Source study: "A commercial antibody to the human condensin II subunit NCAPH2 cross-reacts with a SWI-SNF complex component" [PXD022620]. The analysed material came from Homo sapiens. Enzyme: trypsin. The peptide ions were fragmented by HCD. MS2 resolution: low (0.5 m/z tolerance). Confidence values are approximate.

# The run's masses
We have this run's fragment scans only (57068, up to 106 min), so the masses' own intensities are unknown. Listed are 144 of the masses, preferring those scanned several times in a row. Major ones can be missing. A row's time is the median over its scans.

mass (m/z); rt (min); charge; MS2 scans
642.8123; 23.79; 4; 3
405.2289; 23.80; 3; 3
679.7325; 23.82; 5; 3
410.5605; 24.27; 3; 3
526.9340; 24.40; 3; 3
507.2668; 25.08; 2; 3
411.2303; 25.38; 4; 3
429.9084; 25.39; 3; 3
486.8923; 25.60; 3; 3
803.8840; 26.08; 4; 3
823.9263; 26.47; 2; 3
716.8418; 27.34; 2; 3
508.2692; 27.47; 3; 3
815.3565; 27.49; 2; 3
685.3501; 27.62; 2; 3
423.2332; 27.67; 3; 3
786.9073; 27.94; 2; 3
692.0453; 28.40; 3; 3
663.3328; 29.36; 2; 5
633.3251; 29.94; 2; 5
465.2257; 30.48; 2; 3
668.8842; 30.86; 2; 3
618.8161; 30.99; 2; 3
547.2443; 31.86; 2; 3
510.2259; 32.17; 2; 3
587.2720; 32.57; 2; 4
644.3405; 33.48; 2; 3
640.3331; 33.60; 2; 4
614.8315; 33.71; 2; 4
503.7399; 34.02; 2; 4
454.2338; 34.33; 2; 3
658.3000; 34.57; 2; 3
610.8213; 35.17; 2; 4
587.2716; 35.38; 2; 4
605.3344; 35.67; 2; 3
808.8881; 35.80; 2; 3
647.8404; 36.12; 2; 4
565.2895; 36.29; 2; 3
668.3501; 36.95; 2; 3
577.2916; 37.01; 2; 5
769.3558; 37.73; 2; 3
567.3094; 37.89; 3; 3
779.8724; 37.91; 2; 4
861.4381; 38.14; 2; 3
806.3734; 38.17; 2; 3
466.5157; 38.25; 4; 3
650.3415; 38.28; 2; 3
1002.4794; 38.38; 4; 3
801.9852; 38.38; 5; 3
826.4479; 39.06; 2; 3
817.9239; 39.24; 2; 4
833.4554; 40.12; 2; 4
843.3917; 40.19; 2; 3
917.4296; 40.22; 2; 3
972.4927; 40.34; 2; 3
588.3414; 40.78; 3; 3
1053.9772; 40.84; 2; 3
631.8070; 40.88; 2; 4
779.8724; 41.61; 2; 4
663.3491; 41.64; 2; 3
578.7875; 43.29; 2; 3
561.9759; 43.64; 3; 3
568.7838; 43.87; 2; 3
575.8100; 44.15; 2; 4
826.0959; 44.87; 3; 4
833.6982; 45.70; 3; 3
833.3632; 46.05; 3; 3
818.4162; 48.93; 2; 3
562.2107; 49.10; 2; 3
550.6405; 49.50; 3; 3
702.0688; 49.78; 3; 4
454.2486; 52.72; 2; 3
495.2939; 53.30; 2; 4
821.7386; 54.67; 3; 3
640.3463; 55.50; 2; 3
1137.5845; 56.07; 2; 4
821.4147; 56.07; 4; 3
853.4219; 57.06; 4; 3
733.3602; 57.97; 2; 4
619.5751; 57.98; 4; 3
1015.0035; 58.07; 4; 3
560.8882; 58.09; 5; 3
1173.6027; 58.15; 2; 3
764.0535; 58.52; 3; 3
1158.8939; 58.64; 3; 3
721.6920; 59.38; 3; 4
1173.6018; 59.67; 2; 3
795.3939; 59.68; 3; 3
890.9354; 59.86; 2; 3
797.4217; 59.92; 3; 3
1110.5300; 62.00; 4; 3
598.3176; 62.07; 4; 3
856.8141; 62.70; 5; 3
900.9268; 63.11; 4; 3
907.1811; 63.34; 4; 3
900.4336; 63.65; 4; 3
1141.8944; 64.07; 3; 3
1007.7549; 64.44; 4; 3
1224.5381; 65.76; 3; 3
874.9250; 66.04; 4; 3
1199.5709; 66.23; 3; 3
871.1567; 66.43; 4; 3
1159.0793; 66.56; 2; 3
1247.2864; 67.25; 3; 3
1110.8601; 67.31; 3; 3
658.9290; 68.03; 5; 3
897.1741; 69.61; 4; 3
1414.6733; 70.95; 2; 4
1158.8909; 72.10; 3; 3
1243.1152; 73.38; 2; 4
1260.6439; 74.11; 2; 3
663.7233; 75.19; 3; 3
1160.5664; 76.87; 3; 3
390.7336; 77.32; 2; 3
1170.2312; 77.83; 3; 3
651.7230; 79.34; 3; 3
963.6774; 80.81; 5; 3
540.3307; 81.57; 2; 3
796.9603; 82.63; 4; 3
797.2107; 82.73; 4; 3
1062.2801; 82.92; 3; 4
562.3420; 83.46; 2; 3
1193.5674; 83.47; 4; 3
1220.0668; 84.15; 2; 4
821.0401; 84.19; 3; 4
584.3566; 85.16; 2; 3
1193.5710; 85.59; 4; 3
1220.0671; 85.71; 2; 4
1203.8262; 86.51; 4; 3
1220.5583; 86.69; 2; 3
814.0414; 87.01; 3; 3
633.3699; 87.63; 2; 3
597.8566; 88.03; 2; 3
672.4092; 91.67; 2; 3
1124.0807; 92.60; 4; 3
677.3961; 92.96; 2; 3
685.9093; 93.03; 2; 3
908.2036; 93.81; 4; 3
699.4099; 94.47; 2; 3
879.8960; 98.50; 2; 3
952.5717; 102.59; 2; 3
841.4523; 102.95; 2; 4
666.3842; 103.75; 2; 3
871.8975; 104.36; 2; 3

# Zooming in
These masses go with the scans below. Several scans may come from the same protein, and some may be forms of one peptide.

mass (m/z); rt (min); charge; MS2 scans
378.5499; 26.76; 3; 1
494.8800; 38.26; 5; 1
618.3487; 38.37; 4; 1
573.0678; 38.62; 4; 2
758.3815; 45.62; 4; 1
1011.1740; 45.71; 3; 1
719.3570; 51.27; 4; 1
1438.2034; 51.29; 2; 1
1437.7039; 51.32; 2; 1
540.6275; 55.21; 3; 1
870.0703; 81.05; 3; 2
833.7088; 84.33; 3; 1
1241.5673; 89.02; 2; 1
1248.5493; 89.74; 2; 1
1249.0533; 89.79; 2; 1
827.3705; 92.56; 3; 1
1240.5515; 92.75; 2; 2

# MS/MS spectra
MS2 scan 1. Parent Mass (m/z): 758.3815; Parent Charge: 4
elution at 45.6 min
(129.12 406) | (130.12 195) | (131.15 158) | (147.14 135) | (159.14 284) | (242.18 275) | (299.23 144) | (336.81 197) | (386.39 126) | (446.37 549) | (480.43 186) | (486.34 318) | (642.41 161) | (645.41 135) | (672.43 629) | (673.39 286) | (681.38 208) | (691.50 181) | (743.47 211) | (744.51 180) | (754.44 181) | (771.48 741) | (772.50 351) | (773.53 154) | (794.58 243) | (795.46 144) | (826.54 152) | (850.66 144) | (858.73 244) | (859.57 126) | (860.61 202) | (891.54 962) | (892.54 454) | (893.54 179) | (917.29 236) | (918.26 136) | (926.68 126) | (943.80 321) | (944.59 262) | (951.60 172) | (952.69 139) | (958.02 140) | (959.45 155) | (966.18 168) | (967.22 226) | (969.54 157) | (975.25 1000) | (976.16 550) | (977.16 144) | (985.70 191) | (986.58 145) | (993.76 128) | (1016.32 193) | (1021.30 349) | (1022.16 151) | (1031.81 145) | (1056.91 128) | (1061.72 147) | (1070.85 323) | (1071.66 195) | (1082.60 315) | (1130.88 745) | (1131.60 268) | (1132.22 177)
Assignments:
m/z 129.12: a1+
m/z 159.14: Imm-W
m/z 336.81: b5++
m/z 386.39: b6++
m/z 446.37: y8++
m/z 486.34: b4+
m/z 645.41: y12++
m/z 672.43: b5+
m/z 673.39: b5+ isotope
m/z 691.50: y6+
m/z 743.47: a6+
m/z 771.48: b6+
m/z 772.50: b6+ isotope
m/z 860.61: y16-H2O++
m/z 891.54: y8+
m/z 892.54: y8+ isotope
m/z 926.68: y17++
m/z 951.60: b8-H2O+
m/z 966.18: y18-H2O++
m/z 969.54: b8+
m/z 975.25: y18++
m/z 985.70: b17++
m/z 1021.30: b18++
m/z 1031.81: y19++
m/z 1061.72: y10+
m/z 1070.85: b19++
m/z 1130.88: y21++
Shortlist:
1. RNSQWVPTLPNSSHHLDAVPCSTTINR (confidence 90%)
Source protein: SWI/SNF-related matrix-associated actin-dependent regulator of chromatin subfamily B member 1 (SMARCB1, Q12824)

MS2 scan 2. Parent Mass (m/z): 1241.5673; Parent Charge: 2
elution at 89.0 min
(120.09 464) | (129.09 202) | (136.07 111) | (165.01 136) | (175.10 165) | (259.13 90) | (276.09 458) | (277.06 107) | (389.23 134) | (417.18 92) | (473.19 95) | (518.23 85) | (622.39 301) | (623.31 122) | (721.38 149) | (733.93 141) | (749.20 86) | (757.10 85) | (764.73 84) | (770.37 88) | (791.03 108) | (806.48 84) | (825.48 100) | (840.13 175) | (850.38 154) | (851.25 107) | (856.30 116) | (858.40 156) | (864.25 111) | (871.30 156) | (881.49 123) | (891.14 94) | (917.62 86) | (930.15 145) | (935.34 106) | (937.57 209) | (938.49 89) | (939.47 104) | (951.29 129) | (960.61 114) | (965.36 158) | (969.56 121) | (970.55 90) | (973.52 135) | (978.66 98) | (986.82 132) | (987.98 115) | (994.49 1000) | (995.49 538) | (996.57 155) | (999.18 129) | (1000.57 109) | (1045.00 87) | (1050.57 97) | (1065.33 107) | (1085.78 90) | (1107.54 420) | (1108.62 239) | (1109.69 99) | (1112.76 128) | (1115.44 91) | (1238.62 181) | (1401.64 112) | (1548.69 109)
Assignments:
m/z 136.07: Imm-Y
m/z 175.10: y1+
m/z 259.13: b2-NH3+
m/z 276.09: b2+
m/z 389.23: b3+
m/z 518.23: b4+
m/z 622.39: y5+
m/z 623.31: y5+ isotope
m/z 721.38: y6+
m/z 850.38: y7+
m/z 851.25: y7+ isotope
m/z 937.57: y8+
m/z 938.49: y8+ isotope
m/z 994.49: y9+
m/z 995.49: y9+ isotope
m/z 1107.54: y10+
m/z 1108.62: y10+ isotope
m/z 1238.62: y11+
m/z 1401.64: y12+
m/z 1548.69: y13+
Shortlist:
1. FQLEDDGEFYMIGSEVGNYLR (confidence 99%)
Source protein: SWI/SNF-related matrix-associated actin-dependent regulator of chromatin subfamily B member 1 (SMARCB1, Q12824)

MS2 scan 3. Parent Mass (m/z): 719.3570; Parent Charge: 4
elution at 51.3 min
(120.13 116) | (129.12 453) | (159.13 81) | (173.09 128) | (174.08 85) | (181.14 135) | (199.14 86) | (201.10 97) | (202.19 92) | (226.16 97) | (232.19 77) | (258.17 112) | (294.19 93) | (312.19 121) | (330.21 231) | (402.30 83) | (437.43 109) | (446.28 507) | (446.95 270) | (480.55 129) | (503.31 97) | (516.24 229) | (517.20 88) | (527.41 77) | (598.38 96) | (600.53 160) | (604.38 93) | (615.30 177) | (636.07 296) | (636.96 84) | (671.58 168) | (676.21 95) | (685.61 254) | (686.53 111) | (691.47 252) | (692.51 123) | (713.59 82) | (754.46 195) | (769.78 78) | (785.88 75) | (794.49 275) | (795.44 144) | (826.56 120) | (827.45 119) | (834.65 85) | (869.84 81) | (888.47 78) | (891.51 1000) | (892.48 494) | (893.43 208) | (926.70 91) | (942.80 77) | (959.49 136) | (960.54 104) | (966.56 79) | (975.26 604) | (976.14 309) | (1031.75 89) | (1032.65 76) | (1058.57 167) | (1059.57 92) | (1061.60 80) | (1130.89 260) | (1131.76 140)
Compared with scan 1, the neutral mass is about 156.10 Da lighter. Recurring here: that scan's y6+, y8+, y8++, y10+, y17++, y18++, y19++ and y21++. Shifted by that mass: scan 1's b4+ to 330.21 (b3+ here), b5+ to 516.24 (b4+ here), b6+ to 615.30 (b5+ here).
Assignments:
m/z 159.13: Imm-W
m/z 312.19: b3-H2O+
m/z 330.21: b3+
m/z 402.30: y3+
m/z 446.28: y8++
m/z 503.31: y4+
m/z 516.24: b4+
m/z 517.20: b4+ isotope
m/z 604.38: y5+
m/z 615.30: b5+
m/z 691.47: y6+
m/z 692.51: y6+ isotope
m/z 794.49: y7+
m/z 891.51: y8+
m/z 892.48: y8+ isotope
m/z 926.70: y17++
m/z 975.26: y18++
m/z 1031.75: y19++
m/z 1061.60: y10+
m/z 1130.89: y21++
Shortlist:
1. NSQWVPTLPNSSHHLDAVPCSTTINR (confidence 90%)
Source protein: SWI/SNF-related matrix-associated actin-dependent regulator of chromatin subfamily B member 1 (SMARCB1, Q12824)

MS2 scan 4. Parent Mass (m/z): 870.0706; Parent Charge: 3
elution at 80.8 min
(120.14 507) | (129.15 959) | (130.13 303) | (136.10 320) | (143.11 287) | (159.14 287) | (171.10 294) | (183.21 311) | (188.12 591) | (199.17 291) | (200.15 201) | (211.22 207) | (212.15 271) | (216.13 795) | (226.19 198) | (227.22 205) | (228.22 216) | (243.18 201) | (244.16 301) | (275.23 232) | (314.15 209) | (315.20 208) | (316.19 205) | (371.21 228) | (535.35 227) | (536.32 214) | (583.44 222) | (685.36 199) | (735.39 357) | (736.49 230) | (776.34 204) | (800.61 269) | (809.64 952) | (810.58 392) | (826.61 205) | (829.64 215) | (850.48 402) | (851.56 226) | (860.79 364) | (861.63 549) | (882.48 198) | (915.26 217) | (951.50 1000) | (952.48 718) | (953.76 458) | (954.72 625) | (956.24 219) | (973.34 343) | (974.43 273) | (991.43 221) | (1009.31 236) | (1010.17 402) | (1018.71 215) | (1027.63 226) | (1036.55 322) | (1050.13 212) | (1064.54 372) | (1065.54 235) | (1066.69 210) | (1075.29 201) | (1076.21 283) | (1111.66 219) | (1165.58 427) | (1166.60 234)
Assignments:
m/z 129.15: y1-H2O+
m/z 159.14: Imm-W
m/z 188.12: a2+
m/z 199.17: b2-NH3+
m/z 216.13: b2+
m/z 275.23: y2+
m/z 371.21: b4-NH3+
m/z 535.35: y4+
m/z 583.44: y10++
m/z 685.36: b7-NH3+
m/z 735.39: y6+
m/z 800.61: y14-H2O++
m/z 809.64: y14++
m/z 829.64: b15++
m/z 850.48: y7+
m/z 851.56: y7+ isotope
m/z 860.79: y15++
m/z 951.50: y8+
m/z 952.48: y8+ isotope
m/z 953.76: y16++
m/z 973.34: b9-H2O+ or b18++
m/z 991.43: b9+
m/z 1064.54: y9+
m/z 1065.54: y9+ isotope
m/z 1165.58: y10+
m/z 1166.60: y10+ isotope
Shortlist:
1. NTGDADQWCPLLETLTDAEMEKK (confidence 90%)
Source protein: SWI/SNF-related matrix-associated actin-dependent regulator of chromatin subfamily B member 1 (SMARCB1, Q12824)

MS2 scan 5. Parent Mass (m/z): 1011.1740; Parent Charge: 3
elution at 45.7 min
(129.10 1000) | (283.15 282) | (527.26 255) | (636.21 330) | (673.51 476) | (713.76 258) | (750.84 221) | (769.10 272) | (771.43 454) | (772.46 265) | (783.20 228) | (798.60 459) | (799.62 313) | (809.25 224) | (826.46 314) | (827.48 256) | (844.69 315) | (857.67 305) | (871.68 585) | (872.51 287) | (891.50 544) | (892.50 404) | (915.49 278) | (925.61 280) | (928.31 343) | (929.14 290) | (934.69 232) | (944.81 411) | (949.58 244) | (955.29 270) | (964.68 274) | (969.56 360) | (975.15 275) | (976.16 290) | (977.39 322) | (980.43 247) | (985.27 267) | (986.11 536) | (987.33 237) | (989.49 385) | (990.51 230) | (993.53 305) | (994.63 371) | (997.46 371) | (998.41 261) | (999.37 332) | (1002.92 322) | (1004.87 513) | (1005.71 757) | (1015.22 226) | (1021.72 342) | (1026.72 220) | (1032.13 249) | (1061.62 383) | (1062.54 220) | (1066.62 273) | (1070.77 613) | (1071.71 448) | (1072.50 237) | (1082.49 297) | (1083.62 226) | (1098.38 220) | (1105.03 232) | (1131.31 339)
Assignments:
m/z 129.10: a1+
m/z 713.76: y13++
m/z 771.43: b6+
m/z 772.46: b6+ isotope
m/z 871.68: b15++
m/z 891.50: y8+
m/z 928.31: b16++
m/z 969.56: b8+
m/z 975.15: y18++
m/z 1004.87: precursor-H2O+++
m/z 1061.62: y10+
m/z 1062.54: y10+ isotope
m/z 1070.77: b19++
m/z 1082.49: b9+ or y20++
Shortlist:
1. RNSQWVPTLPNSSHHLDAVPCSTTINR isolated at M+1 (confidence 80%)
2. RNSQWVPTLPN[+0.9840]SSHHLDAVPCSTTINR (confidence 5%)
The 1 Da shift has two readings: isotope or deamidation.
Source protein: SWI/SNF-related matrix-associated actin-dependent regulator of chromatin subfamily B member 1 (SMARCB1, Q12824)

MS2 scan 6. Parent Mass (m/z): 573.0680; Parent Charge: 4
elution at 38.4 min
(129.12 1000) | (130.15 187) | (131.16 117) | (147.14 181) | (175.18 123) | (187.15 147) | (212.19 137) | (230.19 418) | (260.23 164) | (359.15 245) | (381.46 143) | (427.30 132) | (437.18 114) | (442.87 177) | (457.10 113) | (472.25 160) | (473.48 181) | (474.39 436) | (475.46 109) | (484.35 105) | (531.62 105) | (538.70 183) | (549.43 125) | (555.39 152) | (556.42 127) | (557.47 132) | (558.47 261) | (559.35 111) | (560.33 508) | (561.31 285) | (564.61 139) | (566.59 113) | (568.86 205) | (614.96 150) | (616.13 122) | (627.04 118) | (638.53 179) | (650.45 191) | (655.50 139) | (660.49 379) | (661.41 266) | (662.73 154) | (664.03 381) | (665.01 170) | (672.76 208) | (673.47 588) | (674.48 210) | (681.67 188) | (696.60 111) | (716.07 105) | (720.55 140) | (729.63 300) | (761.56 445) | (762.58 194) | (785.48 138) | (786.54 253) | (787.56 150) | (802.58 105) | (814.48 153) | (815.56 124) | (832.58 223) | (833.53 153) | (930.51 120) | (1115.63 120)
Assignments:
m/z 129.12: y1-H2O+
m/z 147.14: y1+
m/z 187.15: y3++
m/z 212.19: b2-H2O+
m/z 230.19: b2+
m/z 260.23: y2+
m/z 381.46: y7++
m/z 473.48: y9++
m/z 474.39: y4+
m/z 475.46: y4+ isotope
m/z 568.86: precursor-H2O++++
m/z 660.49: y6+
m/z 664.03: b12-H2O++
m/z 720.55: b13-H2O++
m/z 729.63: b13++
m/z 761.56: y7+
m/z 762.58: y7+ isotope
m/z 785.48: b7+
m/z 832.58: y8+
m/z 833.53: y8+ isotope
Shortlist:
1. TKPNTKDHGYTTLATSVTLLK (confidence 99%)
Source protein: SWI/SNF-related matrix-associated actin-dependent regulator of chromatin subfamily B member 1 (SMARCB1, Q12824)

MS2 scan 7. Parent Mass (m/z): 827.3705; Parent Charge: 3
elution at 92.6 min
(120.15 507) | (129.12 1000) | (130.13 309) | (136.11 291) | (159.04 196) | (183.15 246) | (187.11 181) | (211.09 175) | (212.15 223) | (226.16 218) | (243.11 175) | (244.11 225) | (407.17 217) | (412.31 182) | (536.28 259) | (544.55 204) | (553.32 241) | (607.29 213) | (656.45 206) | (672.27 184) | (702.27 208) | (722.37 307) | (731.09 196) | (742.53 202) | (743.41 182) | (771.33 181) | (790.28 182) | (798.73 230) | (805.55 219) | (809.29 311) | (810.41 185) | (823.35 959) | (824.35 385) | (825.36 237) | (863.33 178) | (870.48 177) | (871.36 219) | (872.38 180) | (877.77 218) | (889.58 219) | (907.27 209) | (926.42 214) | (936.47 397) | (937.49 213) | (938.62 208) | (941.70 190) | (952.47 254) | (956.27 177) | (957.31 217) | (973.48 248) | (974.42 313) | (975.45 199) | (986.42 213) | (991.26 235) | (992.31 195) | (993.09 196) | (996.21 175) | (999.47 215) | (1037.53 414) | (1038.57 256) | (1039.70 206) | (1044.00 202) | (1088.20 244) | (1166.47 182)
Against scan 4, this peptide measures about 128.10 Da lighter. Moved by the same mass: scan 4's y4+ to 407.17 (y3+ here), y6+ to 607.29 (y5+ here), y7+ to 722.37 (y6+ here), y8+ to 823.35 (y7+ here), y9+ to 936.47 (y8+ here).
Assignments:
m/z 129.12: y1-H2O+
m/z 159.04: Imm-W
m/z 407.17: y3+
m/z 412.31: y7++
m/z 536.28: y4+
m/z 607.29: y5+
m/z 702.27: b7+
m/z 722.37: y6+
m/z 823.35: y7+
m/z 824.35: y7+ isotope
m/z 871.36: b8-NH3+
m/z 936.47: y8+
m/z 974.42: b9-NH3+
m/z 975.45: b9-NH3+ isotope
m/z 1037.53: y9+
m/z 1038.57: y9+ isotope
m/z 1166.47: y10+
Shortlist:
1. NTGDADQWCPLLETLTDAEMEK (confidence 90%)
Source protein: SWI/SNF-related matrix-associated actin-dependent regulator of chromatin subfamily B member 1 (SMARCB1, Q12824)

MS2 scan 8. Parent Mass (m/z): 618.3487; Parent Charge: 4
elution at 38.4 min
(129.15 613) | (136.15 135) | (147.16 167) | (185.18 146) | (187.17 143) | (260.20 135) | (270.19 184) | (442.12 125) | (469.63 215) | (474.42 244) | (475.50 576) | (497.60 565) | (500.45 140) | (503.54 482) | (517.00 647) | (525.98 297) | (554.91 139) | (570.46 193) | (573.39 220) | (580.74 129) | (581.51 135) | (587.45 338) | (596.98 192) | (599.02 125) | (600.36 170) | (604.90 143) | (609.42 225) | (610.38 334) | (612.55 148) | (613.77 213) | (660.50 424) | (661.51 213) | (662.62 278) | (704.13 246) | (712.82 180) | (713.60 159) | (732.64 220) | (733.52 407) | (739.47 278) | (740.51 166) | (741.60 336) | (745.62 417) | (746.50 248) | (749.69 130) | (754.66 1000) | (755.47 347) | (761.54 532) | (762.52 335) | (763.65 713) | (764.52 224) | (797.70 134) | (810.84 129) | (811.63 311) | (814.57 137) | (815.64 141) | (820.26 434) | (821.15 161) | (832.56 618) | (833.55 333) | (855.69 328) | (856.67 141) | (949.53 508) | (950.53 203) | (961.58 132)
Assignments:
m/z 129.15: y1-H2O+ or b2++
m/z 136.15: Imm-Y
m/z 147.16: y1+
m/z 187.17: y3++
m/z 260.20: y2+
m/z 442.12: b12+++
m/z 474.42: y4+
m/z 573.39: y5+
m/z 660.50: y6+
m/z 661.51: y6+ isotope
m/z 662.62: b12++
m/z 704.13: b13-H2O++
m/z 712.82: b13++
m/z 761.54: y7+
m/z 762.52: y7+ isotope
m/z 763.65: b14++
m/z 810.84: y15++ or b15-H2O++
m/z 814.57: y8-H2O+
m/z 820.26: b15++
m/z 832.56: y8+
m/z 833.55: y8+ isotope
m/z 855.69: b16++
m/z 949.53: b18++
Shortlist:
1. KKIVASSHDHGYTTLATSVTLLK (confidence 99%)
Source protein: a variant or close relative of SWI/SNF-related matrix-associated actin-dependent regulator of chromatin subfamily B member 1 (SMARCB1, Q12824)

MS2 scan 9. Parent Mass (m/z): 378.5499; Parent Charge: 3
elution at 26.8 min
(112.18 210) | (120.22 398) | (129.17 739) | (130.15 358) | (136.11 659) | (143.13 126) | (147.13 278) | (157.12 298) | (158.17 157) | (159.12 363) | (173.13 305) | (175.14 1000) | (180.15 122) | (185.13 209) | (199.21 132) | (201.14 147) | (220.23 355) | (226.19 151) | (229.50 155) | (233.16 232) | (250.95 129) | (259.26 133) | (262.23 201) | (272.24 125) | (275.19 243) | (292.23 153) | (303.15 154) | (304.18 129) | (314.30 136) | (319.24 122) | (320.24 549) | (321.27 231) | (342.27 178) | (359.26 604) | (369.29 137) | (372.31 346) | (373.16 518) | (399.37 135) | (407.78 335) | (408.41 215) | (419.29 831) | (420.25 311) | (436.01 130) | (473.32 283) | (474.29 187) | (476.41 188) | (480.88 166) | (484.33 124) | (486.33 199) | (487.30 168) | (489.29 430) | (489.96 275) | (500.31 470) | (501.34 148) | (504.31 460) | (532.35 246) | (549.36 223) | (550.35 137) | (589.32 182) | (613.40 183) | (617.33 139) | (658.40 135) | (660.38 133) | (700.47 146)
Assignments:
m/z 129.17: a1+
m/z 136.11: Imm-Y
m/z 159.12: Imm-W
m/z 175.14: y1+
m/z 292.23: a2+
m/z 303.15: b2-NH3+
m/z 320.24: b2+
m/z 359.26: y5++
m/z 407.78: y6++
m/z 489.29: y7++
m/z 504.31: b4+
m/z 617.33: b5+
Shortlist:
1. RYPSLWRR (confidence 99%)
Source protein: SWI/SNF-related matrix-associated actin-dependent regulator of chromatin subfamily B member 1 (SMARCB1, Q12824)

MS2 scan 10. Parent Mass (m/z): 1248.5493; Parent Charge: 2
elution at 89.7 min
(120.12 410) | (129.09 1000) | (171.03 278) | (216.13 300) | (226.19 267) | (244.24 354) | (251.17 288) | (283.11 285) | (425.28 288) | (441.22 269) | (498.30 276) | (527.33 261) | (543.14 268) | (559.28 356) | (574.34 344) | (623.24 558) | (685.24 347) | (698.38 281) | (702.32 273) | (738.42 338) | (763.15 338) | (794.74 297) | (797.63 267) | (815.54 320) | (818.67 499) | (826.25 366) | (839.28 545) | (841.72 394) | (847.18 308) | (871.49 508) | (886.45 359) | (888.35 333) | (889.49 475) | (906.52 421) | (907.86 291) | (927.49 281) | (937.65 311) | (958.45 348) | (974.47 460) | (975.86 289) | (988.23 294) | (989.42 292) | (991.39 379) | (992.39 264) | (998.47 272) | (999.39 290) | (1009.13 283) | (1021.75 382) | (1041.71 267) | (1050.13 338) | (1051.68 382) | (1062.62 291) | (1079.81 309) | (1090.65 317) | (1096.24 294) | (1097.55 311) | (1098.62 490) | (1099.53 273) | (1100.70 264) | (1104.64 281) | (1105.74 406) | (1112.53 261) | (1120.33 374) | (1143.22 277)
Against scan 7, the neutral mass is about 15.99 Da heavier. Recurring here: that scan's b7+. Shifted by that mass: that scan's y5+ to 623.24, y6+ to 738.42, y7+ to 839.28.
Assignments:
m/z 129.09: y1-H2O+
m/z 216.13: b2+
m/z 441.22: b5-H2O+
m/z 574.34: b6+
m/z 623.24: y5+
m/z 685.24: b7-NH3+
m/z 702.32: b7+
m/z 738.42: y6+
m/z 839.28: y7+
m/z 888.35: b8+
m/z 991.39: b9+
m/z 992.39: b9+ isotope
m/z 1112.53: y19++
Shortlist:
1. NTGDADQWCPLLETLTDAEM[+15.9949]EK (confidence 90%)
Source protein: SWI/SNF-related matrix-associated actin-dependent regulator of chromatin subfamily B member 1 (SMARCB1, Q12824)

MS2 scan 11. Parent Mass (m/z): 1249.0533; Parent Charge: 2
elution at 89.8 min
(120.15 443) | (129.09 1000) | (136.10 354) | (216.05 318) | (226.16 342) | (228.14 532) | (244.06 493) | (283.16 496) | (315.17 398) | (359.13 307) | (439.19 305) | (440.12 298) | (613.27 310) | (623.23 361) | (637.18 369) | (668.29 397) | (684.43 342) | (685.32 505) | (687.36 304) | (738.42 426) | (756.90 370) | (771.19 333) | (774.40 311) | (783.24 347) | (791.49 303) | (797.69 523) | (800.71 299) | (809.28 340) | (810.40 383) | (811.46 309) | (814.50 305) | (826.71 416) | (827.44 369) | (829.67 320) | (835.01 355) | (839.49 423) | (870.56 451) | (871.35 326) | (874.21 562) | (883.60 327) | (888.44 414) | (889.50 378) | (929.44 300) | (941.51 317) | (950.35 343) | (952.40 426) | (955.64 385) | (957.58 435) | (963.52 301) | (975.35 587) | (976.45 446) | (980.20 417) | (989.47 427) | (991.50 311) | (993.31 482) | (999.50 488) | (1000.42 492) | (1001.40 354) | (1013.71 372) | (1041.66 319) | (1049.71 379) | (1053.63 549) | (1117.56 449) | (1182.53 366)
Assignments:
m/z 623.23: y5+
m/z 685.32: b7-NH3+
m/z 738.42: y6+
m/z 839.49: y7+
m/z 888.44: b8+
m/z 952.40: y8+
m/z 991.50: b9+
m/z 1053.63: y9+
m/z 1182.53: y10+
Shortlist:
1. NTGDADQWCPLLETLTDAEM[+15.9949]EK isolated at M+1 (confidence 90%)
Source protein: SWI/SNF-related matrix-associated actin-dependent regulator of chromatin subfamily B member 1 (SMARCB1, Q12824)

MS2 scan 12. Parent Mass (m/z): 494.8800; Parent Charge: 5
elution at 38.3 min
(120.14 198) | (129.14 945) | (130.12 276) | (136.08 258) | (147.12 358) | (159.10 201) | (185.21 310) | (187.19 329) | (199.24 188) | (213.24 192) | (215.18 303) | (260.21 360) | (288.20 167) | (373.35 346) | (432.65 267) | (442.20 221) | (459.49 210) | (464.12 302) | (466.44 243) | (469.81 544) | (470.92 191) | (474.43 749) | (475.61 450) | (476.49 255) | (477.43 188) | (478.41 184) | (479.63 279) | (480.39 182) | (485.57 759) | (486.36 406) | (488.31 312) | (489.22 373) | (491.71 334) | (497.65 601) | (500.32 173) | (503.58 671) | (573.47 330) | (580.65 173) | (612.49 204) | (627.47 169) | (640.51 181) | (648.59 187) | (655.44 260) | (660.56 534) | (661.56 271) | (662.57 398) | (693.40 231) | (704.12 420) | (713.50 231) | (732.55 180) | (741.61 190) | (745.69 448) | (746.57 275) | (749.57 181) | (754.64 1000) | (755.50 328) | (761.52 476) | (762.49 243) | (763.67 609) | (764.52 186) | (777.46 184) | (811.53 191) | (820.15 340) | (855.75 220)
The same neutral mass as scan 8, in a different charge state and at about the same time. The peaks in common include scan 8's b16++, y1+, y2+, y3++, y4+, y5+, y6+ and y7+.
Assignments:
m/z 129.14: y1-H2O+ or b2++
m/z 136.08: Imm-Y
m/z 147.12: y1+
m/z 187.19: y3++
m/z 260.21: y2+
m/z 373.35: y3+
m/z 474.43: y4+
m/z 491.71: precursor-H2O^5
m/z 573.47: y5+
m/z 627.47: b6+
m/z 660.56: y6+
m/z 661.56: y6+ isotope
m/z 662.57: b12++
m/z 761.52: y7+
m/z 762.49: y7+ isotope
m/z 763.67: b14++
m/z 820.15: b15++
m/z 855.75: b16++
Shortlist:
1. KKIVASSHDHGYTTLATSVTLLK (confidence 99%)
Source protein: a variant or close relative of SWI/SNF-related matrix-associated actin-dependent regulator of chromatin subfamily B member 1 (SMARCB1, Q12824)

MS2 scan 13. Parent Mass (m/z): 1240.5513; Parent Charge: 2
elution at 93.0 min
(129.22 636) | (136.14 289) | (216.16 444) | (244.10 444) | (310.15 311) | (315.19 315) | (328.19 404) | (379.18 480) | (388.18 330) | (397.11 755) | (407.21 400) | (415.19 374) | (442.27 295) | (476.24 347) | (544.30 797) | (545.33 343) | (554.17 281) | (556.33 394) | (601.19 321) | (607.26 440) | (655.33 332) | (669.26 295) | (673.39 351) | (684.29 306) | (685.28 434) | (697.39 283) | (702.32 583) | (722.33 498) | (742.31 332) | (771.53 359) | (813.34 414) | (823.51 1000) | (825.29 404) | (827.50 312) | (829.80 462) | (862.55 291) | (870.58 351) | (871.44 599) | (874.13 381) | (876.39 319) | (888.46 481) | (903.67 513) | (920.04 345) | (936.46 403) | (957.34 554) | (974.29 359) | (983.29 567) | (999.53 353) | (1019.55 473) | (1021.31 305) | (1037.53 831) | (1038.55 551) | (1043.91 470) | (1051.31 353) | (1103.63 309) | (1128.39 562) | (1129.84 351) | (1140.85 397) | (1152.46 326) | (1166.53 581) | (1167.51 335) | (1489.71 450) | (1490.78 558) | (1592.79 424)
The same neutral mass as scan 7, in a different charge state and at about the same time. Shared peaks include scan 7's b7+, y3+, y5+, y6+, y7+, y8+, y9+ and y10+.
Assignments:
m/z 216.16: b2+
m/z 388.18: b4+
m/z 407.21: y3+
m/z 442.27: b5-NH3+
m/z 607.26: y5+
m/z 684.29: b7-H2O+
m/z 685.28: b7-NH3+
m/z 702.32: b7+
m/z 722.33: y6+
m/z 823.51: y7+
m/z 888.46: b8+
m/z 936.46: y8+
m/z 1037.53: y9+
m/z 1038.55: y9+ isotope
m/z 1166.53: y10+
m/z 1167.51: y10+ isotope
m/z 1489.71: y13+
m/z 1592.79: y14+
Shortlist:
1. NTGDADQWCPLLETLTDAEMEK (confidence 90%)
Source protein: SWI/SNF-related matrix-associated actin-dependent regulator of chromatin subfamily B member 1 (SMARCB1, Q12824)

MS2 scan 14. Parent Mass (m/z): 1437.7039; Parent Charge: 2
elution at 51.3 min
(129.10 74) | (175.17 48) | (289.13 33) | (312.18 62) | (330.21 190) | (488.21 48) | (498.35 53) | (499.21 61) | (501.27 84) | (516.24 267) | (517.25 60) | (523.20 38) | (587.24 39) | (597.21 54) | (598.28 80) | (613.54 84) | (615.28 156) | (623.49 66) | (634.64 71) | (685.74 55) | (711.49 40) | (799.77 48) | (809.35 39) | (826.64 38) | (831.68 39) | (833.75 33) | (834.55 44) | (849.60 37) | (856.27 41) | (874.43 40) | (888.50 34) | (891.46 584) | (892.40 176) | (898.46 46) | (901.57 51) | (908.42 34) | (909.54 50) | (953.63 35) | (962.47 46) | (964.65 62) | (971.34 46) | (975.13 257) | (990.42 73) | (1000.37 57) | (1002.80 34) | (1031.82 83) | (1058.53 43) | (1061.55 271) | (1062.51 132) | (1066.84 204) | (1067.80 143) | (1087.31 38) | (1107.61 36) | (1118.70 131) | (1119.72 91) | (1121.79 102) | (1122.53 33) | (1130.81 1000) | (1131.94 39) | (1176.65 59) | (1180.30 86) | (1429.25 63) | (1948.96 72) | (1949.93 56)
The same neutral mass as scan 3, in a different charge state and at about the same time. Recurring here: that scan's b3+, b4+, b5+, y8+, y10+, y18++, y19++ and y21++.
Assignments:
m/z 175.17: y1+
m/z 289.13: y2+
m/z 312.18: b3-H2O+
m/z 330.21: b3+
m/z 488.21: a4+
m/z 498.35: b4-H2O+
m/z 499.21: b4-NH3+
m/z 516.24: b4+
m/z 517.25: b4+ isotope
m/z 597.21: b5-H2O+
m/z 598.28: b5-NH3+
m/z 615.28: b5+
m/z 874.43: y8-NH3+
m/z 891.46: y8+
m/z 892.40: y8+ isotope
m/z 898.46: a8+
m/z 908.42: b8-H2O+
m/z 909.54: b8-NH3+
m/z 975.13: y18++
m/z 990.42: y9+
m/z 1031.82: y19++
m/z 1061.55: y10+
m/z 1062.51: y10+ isotope
m/z 1121.79: y21-H2O++
m/z 1130.81: y21++
m/z 1176.65: y11+
m/z 1180.30: y22++
m/z 1948.96: y18+
m/z 1949.93: y18+ isotope
Shortlist:
1. NSQWVPTLPNSSHHLDAVPCSTTINR (confidence 90%)
Source protein: SWI/SNF-related matrix-associated actin-dependent regulator of chromatin subfamily B member 1 (SMARCB1, Q12824)

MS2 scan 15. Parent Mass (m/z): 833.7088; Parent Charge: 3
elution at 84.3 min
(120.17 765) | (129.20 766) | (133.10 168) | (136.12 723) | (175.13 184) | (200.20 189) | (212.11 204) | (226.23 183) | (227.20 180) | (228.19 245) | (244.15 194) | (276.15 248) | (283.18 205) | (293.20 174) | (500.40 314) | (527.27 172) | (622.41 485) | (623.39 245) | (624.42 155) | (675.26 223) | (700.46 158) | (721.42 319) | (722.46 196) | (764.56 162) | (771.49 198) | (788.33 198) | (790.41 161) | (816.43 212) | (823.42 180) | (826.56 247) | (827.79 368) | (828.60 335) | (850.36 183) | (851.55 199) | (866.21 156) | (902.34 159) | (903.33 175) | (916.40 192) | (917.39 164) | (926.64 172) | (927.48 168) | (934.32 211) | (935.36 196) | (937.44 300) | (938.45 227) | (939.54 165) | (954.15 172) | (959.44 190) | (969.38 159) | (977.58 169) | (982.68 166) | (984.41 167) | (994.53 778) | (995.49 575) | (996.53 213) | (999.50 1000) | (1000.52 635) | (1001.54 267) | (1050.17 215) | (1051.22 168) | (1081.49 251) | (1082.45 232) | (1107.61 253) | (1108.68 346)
Assignments:
m/z 120.17: Imm-F
m/z 136.12: Imm-Y
m/z 175.13: y1+
m/z 226.23: y3++
m/z 276.15: b2+
m/z 283.18: y4++
m/z 622.41: y5+
m/z 623.39: y5+ isotope
m/z 721.42: y6+
m/z 722.46: y6+ isotope
m/z 788.33: b7-NH3+
m/z 827.79: precursor-H2O+++
m/z 850.36: y7+
m/z 916.40: b8-H2O+
m/z 934.32: b8+
m/z 937.44: y8+
m/z 938.45: y8+ isotope
m/z 994.53: y9+
m/z 995.49: y9+ isotope
m/z 1081.49: b9+
m/z 1107.61: y10+
Shortlist:
1. FQLEDDGEFYM[Oxidation]IGSEVGNYLR isolated at M+1 (confidence 30%)
2. FQLEDDGEFYM[Oxidation]IGSEVGN[Deamidated]YLR (confidence 15%)
3. FQ[Deamidated]LEDDGEFYM[Oxidation]IGSEVGNYLR (confidence 5%)
Source protein: SWI/SNF-related matrix-associated actin-dependent regulator of chromatin subfamily B member 1 (SMARCB1, Q12824), if the peptide is right

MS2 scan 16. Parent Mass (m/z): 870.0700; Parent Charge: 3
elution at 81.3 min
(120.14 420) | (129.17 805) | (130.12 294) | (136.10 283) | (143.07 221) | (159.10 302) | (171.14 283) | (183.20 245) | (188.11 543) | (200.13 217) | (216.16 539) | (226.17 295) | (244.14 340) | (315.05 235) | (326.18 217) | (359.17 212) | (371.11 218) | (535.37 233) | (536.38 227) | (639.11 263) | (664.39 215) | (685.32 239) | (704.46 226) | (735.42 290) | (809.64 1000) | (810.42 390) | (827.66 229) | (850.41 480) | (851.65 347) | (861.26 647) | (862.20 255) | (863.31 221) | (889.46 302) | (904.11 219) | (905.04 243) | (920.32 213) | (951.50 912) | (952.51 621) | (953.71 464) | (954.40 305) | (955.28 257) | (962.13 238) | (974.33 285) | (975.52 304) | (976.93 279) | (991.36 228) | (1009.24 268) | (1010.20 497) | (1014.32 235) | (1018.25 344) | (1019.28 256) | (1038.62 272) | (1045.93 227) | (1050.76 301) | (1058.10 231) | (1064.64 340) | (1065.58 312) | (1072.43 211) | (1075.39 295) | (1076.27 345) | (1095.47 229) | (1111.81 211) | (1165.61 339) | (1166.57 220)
Same precursor as scan 4. Recurring here: scan 4's y4+, y6+, y7+, y8+, y9+, y10+, y14++ and y15++.
Assignments:
m/z 129.17: y1-H2O+
m/z 159.10: Imm-W
m/z 188.11: a2+
m/z 216.16: b2+
m/z 371.11: b4-NH3+
m/z 535.37: y4+
m/z 664.39: y5+
m/z 685.32: b7-NH3+
m/z 704.46: y12++
m/z 735.42: y6+
m/z 809.64: y14++
m/z 850.41: y7+
m/z 861.26: y15++
m/z 951.50: y8+
m/z 952.51: y8+ isotope
m/z 954.40: y16++
m/z 974.33: b9-NH3+
m/z 991.36: b9+
m/z 1009.24: y17-H2O++
m/z 1018.25: y17++
m/z 1064.64: y9+
m/z 1165.61: y10+
m/z 1166.57: y10+ isotope
Shortlist:
1. NTGDADQWCPLLETLTDAEMEKK (confidence 90%)
Source protein: SWI/SNF-related matrix-associated actin-dependent regulator of chromatin subfamily B member 1 (SMARCB1, Q12824)

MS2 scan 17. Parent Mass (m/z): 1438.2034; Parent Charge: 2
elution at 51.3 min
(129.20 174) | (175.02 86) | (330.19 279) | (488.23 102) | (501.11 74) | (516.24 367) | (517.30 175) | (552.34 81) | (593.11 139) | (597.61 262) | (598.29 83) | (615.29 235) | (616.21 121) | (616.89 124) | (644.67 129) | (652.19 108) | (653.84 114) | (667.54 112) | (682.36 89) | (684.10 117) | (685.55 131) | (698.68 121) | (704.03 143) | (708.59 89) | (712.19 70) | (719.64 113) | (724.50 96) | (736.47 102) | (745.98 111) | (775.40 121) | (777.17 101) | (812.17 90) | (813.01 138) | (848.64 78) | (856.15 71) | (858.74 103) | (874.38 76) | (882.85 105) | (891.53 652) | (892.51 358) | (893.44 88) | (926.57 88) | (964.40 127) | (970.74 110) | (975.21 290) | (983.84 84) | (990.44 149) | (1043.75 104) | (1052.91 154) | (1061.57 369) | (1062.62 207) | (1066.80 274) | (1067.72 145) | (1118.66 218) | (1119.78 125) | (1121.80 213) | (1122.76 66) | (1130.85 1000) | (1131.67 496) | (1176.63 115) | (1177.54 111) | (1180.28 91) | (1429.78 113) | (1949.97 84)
Assignments:
m/z 175.02: y1+
m/z 330.19: b3+
m/z 488.23: a4+
m/z 516.24: b4+
m/z 598.29: b5-NH3+
m/z 615.29: b5+
m/z 616.21: b5+ isotope
m/z 712.19: b6+
m/z 874.38: y8-NH3+
m/z 891.53: y8+
m/z 892.51: y8+ isotope
m/z 926.57: b8+ or y17++
m/z 975.21: y18++
m/z 990.44: y9+
m/z 1061.57: y10+
m/z 1062.62: y10+ isotope
m/z 1121.80: y21-H2O++
m/z 1130.85: y21++
m/z 1176.63: y11+
m/z 1180.28: y22++
Shortlist:
1. NSQWVPTLPNSSHHLDAVPCSTTINR isolated at M+1 (confidence 85%)
Source protein: SWI/SNF-related matrix-associated actin-dependent regulator of chromatin subfamily B member 1 (SMARCB1, Q12824)

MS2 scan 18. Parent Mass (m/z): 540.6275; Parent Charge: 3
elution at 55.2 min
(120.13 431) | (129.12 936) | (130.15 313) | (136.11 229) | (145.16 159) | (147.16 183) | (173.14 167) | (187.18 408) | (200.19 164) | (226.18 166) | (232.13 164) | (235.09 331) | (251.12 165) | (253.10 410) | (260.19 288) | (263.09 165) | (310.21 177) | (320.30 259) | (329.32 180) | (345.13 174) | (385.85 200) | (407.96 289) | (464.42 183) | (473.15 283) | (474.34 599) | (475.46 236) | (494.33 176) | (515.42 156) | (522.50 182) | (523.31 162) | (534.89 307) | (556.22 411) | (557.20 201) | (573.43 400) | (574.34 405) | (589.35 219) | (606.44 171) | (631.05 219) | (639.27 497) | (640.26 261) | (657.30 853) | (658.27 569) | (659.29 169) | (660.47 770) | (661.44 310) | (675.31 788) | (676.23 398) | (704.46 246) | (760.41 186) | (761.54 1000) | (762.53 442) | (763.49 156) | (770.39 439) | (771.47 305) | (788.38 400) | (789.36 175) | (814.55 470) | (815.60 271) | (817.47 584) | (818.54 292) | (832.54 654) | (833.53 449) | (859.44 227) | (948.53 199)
Relative to scan 6, the neutral mass is about 669.38 Da lighter. Recurring here: that scan's y1+, y2+, y3++, y4+, y6+, y7+ and y8+.
Assignments:
m/z 129.12: y1-H2O+
m/z 136.11: Imm-Y
m/z 147.16: y1+
m/z 187.18: y3++
m/z 235.09: b2-H2O+
m/z 253.10: b2+
m/z 260.19: y2+
m/z 310.21: b3+
m/z 385.85: b7-H2O++
m/z 407.96: y8-H2O++
m/z 473.15: b4+
m/z 474.34: y4+
m/z 475.46: y4+ isotope
m/z 534.89: precursor-H2O+++
m/z 556.22: b5-H2O+
m/z 557.20: b5-H2O+ isotope
m/z 573.43: y5+
m/z 657.30: b6-H2O+
m/z 660.47: y6+
m/z 661.44: y6+ isotope
m/z 675.31: b6+
m/z 676.23: b6+ isotope
m/z 761.54: y7+
m/z 762.53: y7+ isotope
m/z 788.38: b7+
m/z 789.36: b7+ isotope
m/z 832.54: y8+
m/z 833.53: y8+ isotope
m/z 859.44: b8+
Shortlist:
1. DHGYTTLATSVTLLK (confidence 99%)
Source protein: SWI/SNF-related matrix-associated actin-dependent regulator of chromatin subfamily B member 1 (SMARCB1, Q12824)

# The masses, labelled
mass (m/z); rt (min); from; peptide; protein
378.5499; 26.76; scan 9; RYPSLWRR; SMARCB1
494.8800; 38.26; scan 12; KKIVASSHDHGYTTLATSVTLLK; a variant or close relative of SMARCB1
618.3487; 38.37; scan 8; KKIVASSHDHGYTTLATSVTLLK; a variant or close relative of SMARCB1
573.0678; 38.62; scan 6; TKPNTKDHGYTTLATSVTLLK; SMARCB1
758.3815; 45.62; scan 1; RNSQWVPTLPNSSHHLDAVPCSTTINR; SMARCB1
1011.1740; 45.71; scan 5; RNSQWVPTLPNSSHHLDAVPCSTTINR isolated at M+1 (uncertain); SMARCB1
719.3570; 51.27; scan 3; NSQWVPTLPNSSHHLDAVPCSTTINR; SMARCB1
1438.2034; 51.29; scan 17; NSQWVPTLPNSSHHLDAVPCSTTINR isolated at M+1; SMARCB1
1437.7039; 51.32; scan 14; NSQWVPTLPNSSHHLDAVPCSTTINR; SMARCB1
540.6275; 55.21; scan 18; DHGYTTLATSVTLLK; SMARCB1
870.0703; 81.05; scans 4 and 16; NTGDADQWCPLLETLTDAEMEKK; SMARCB1
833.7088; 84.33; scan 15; FQLEDDGEFYM[Oxidation]IGSEVGNYLR isolated at M+1 (only a guess); SMARCB1, if the peptide is right
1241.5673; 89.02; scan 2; FQLEDDGEFYMIGSEVGNYLR; SMARCB1
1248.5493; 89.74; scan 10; NTGDADQWCPLLETLTDAEM[+15.9949]EK; SMARCB1
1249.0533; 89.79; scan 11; NTGDADQWCPLLETLTDAEM[+15.9949]EK isolated at M+1; SMARCB1
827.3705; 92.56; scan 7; NTGDADQWCPLLETLTDAEMEK; SMARCB1
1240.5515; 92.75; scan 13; NTGDADQWCPLLETLTDAEMEK; SMARCB1

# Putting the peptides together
- Scans 1, 2, 3, 4, 5, 6, 7, 8, 9, 10, 11, 12, 13, 14, 16, 17 and 18: 9 peptides of SWI/SNF-related matrix-associated actin-dependent regulator of chromatin subfamily B member 1 (SMARCB1, Q12824) or of its close relatives. Scan 15 may belong here too.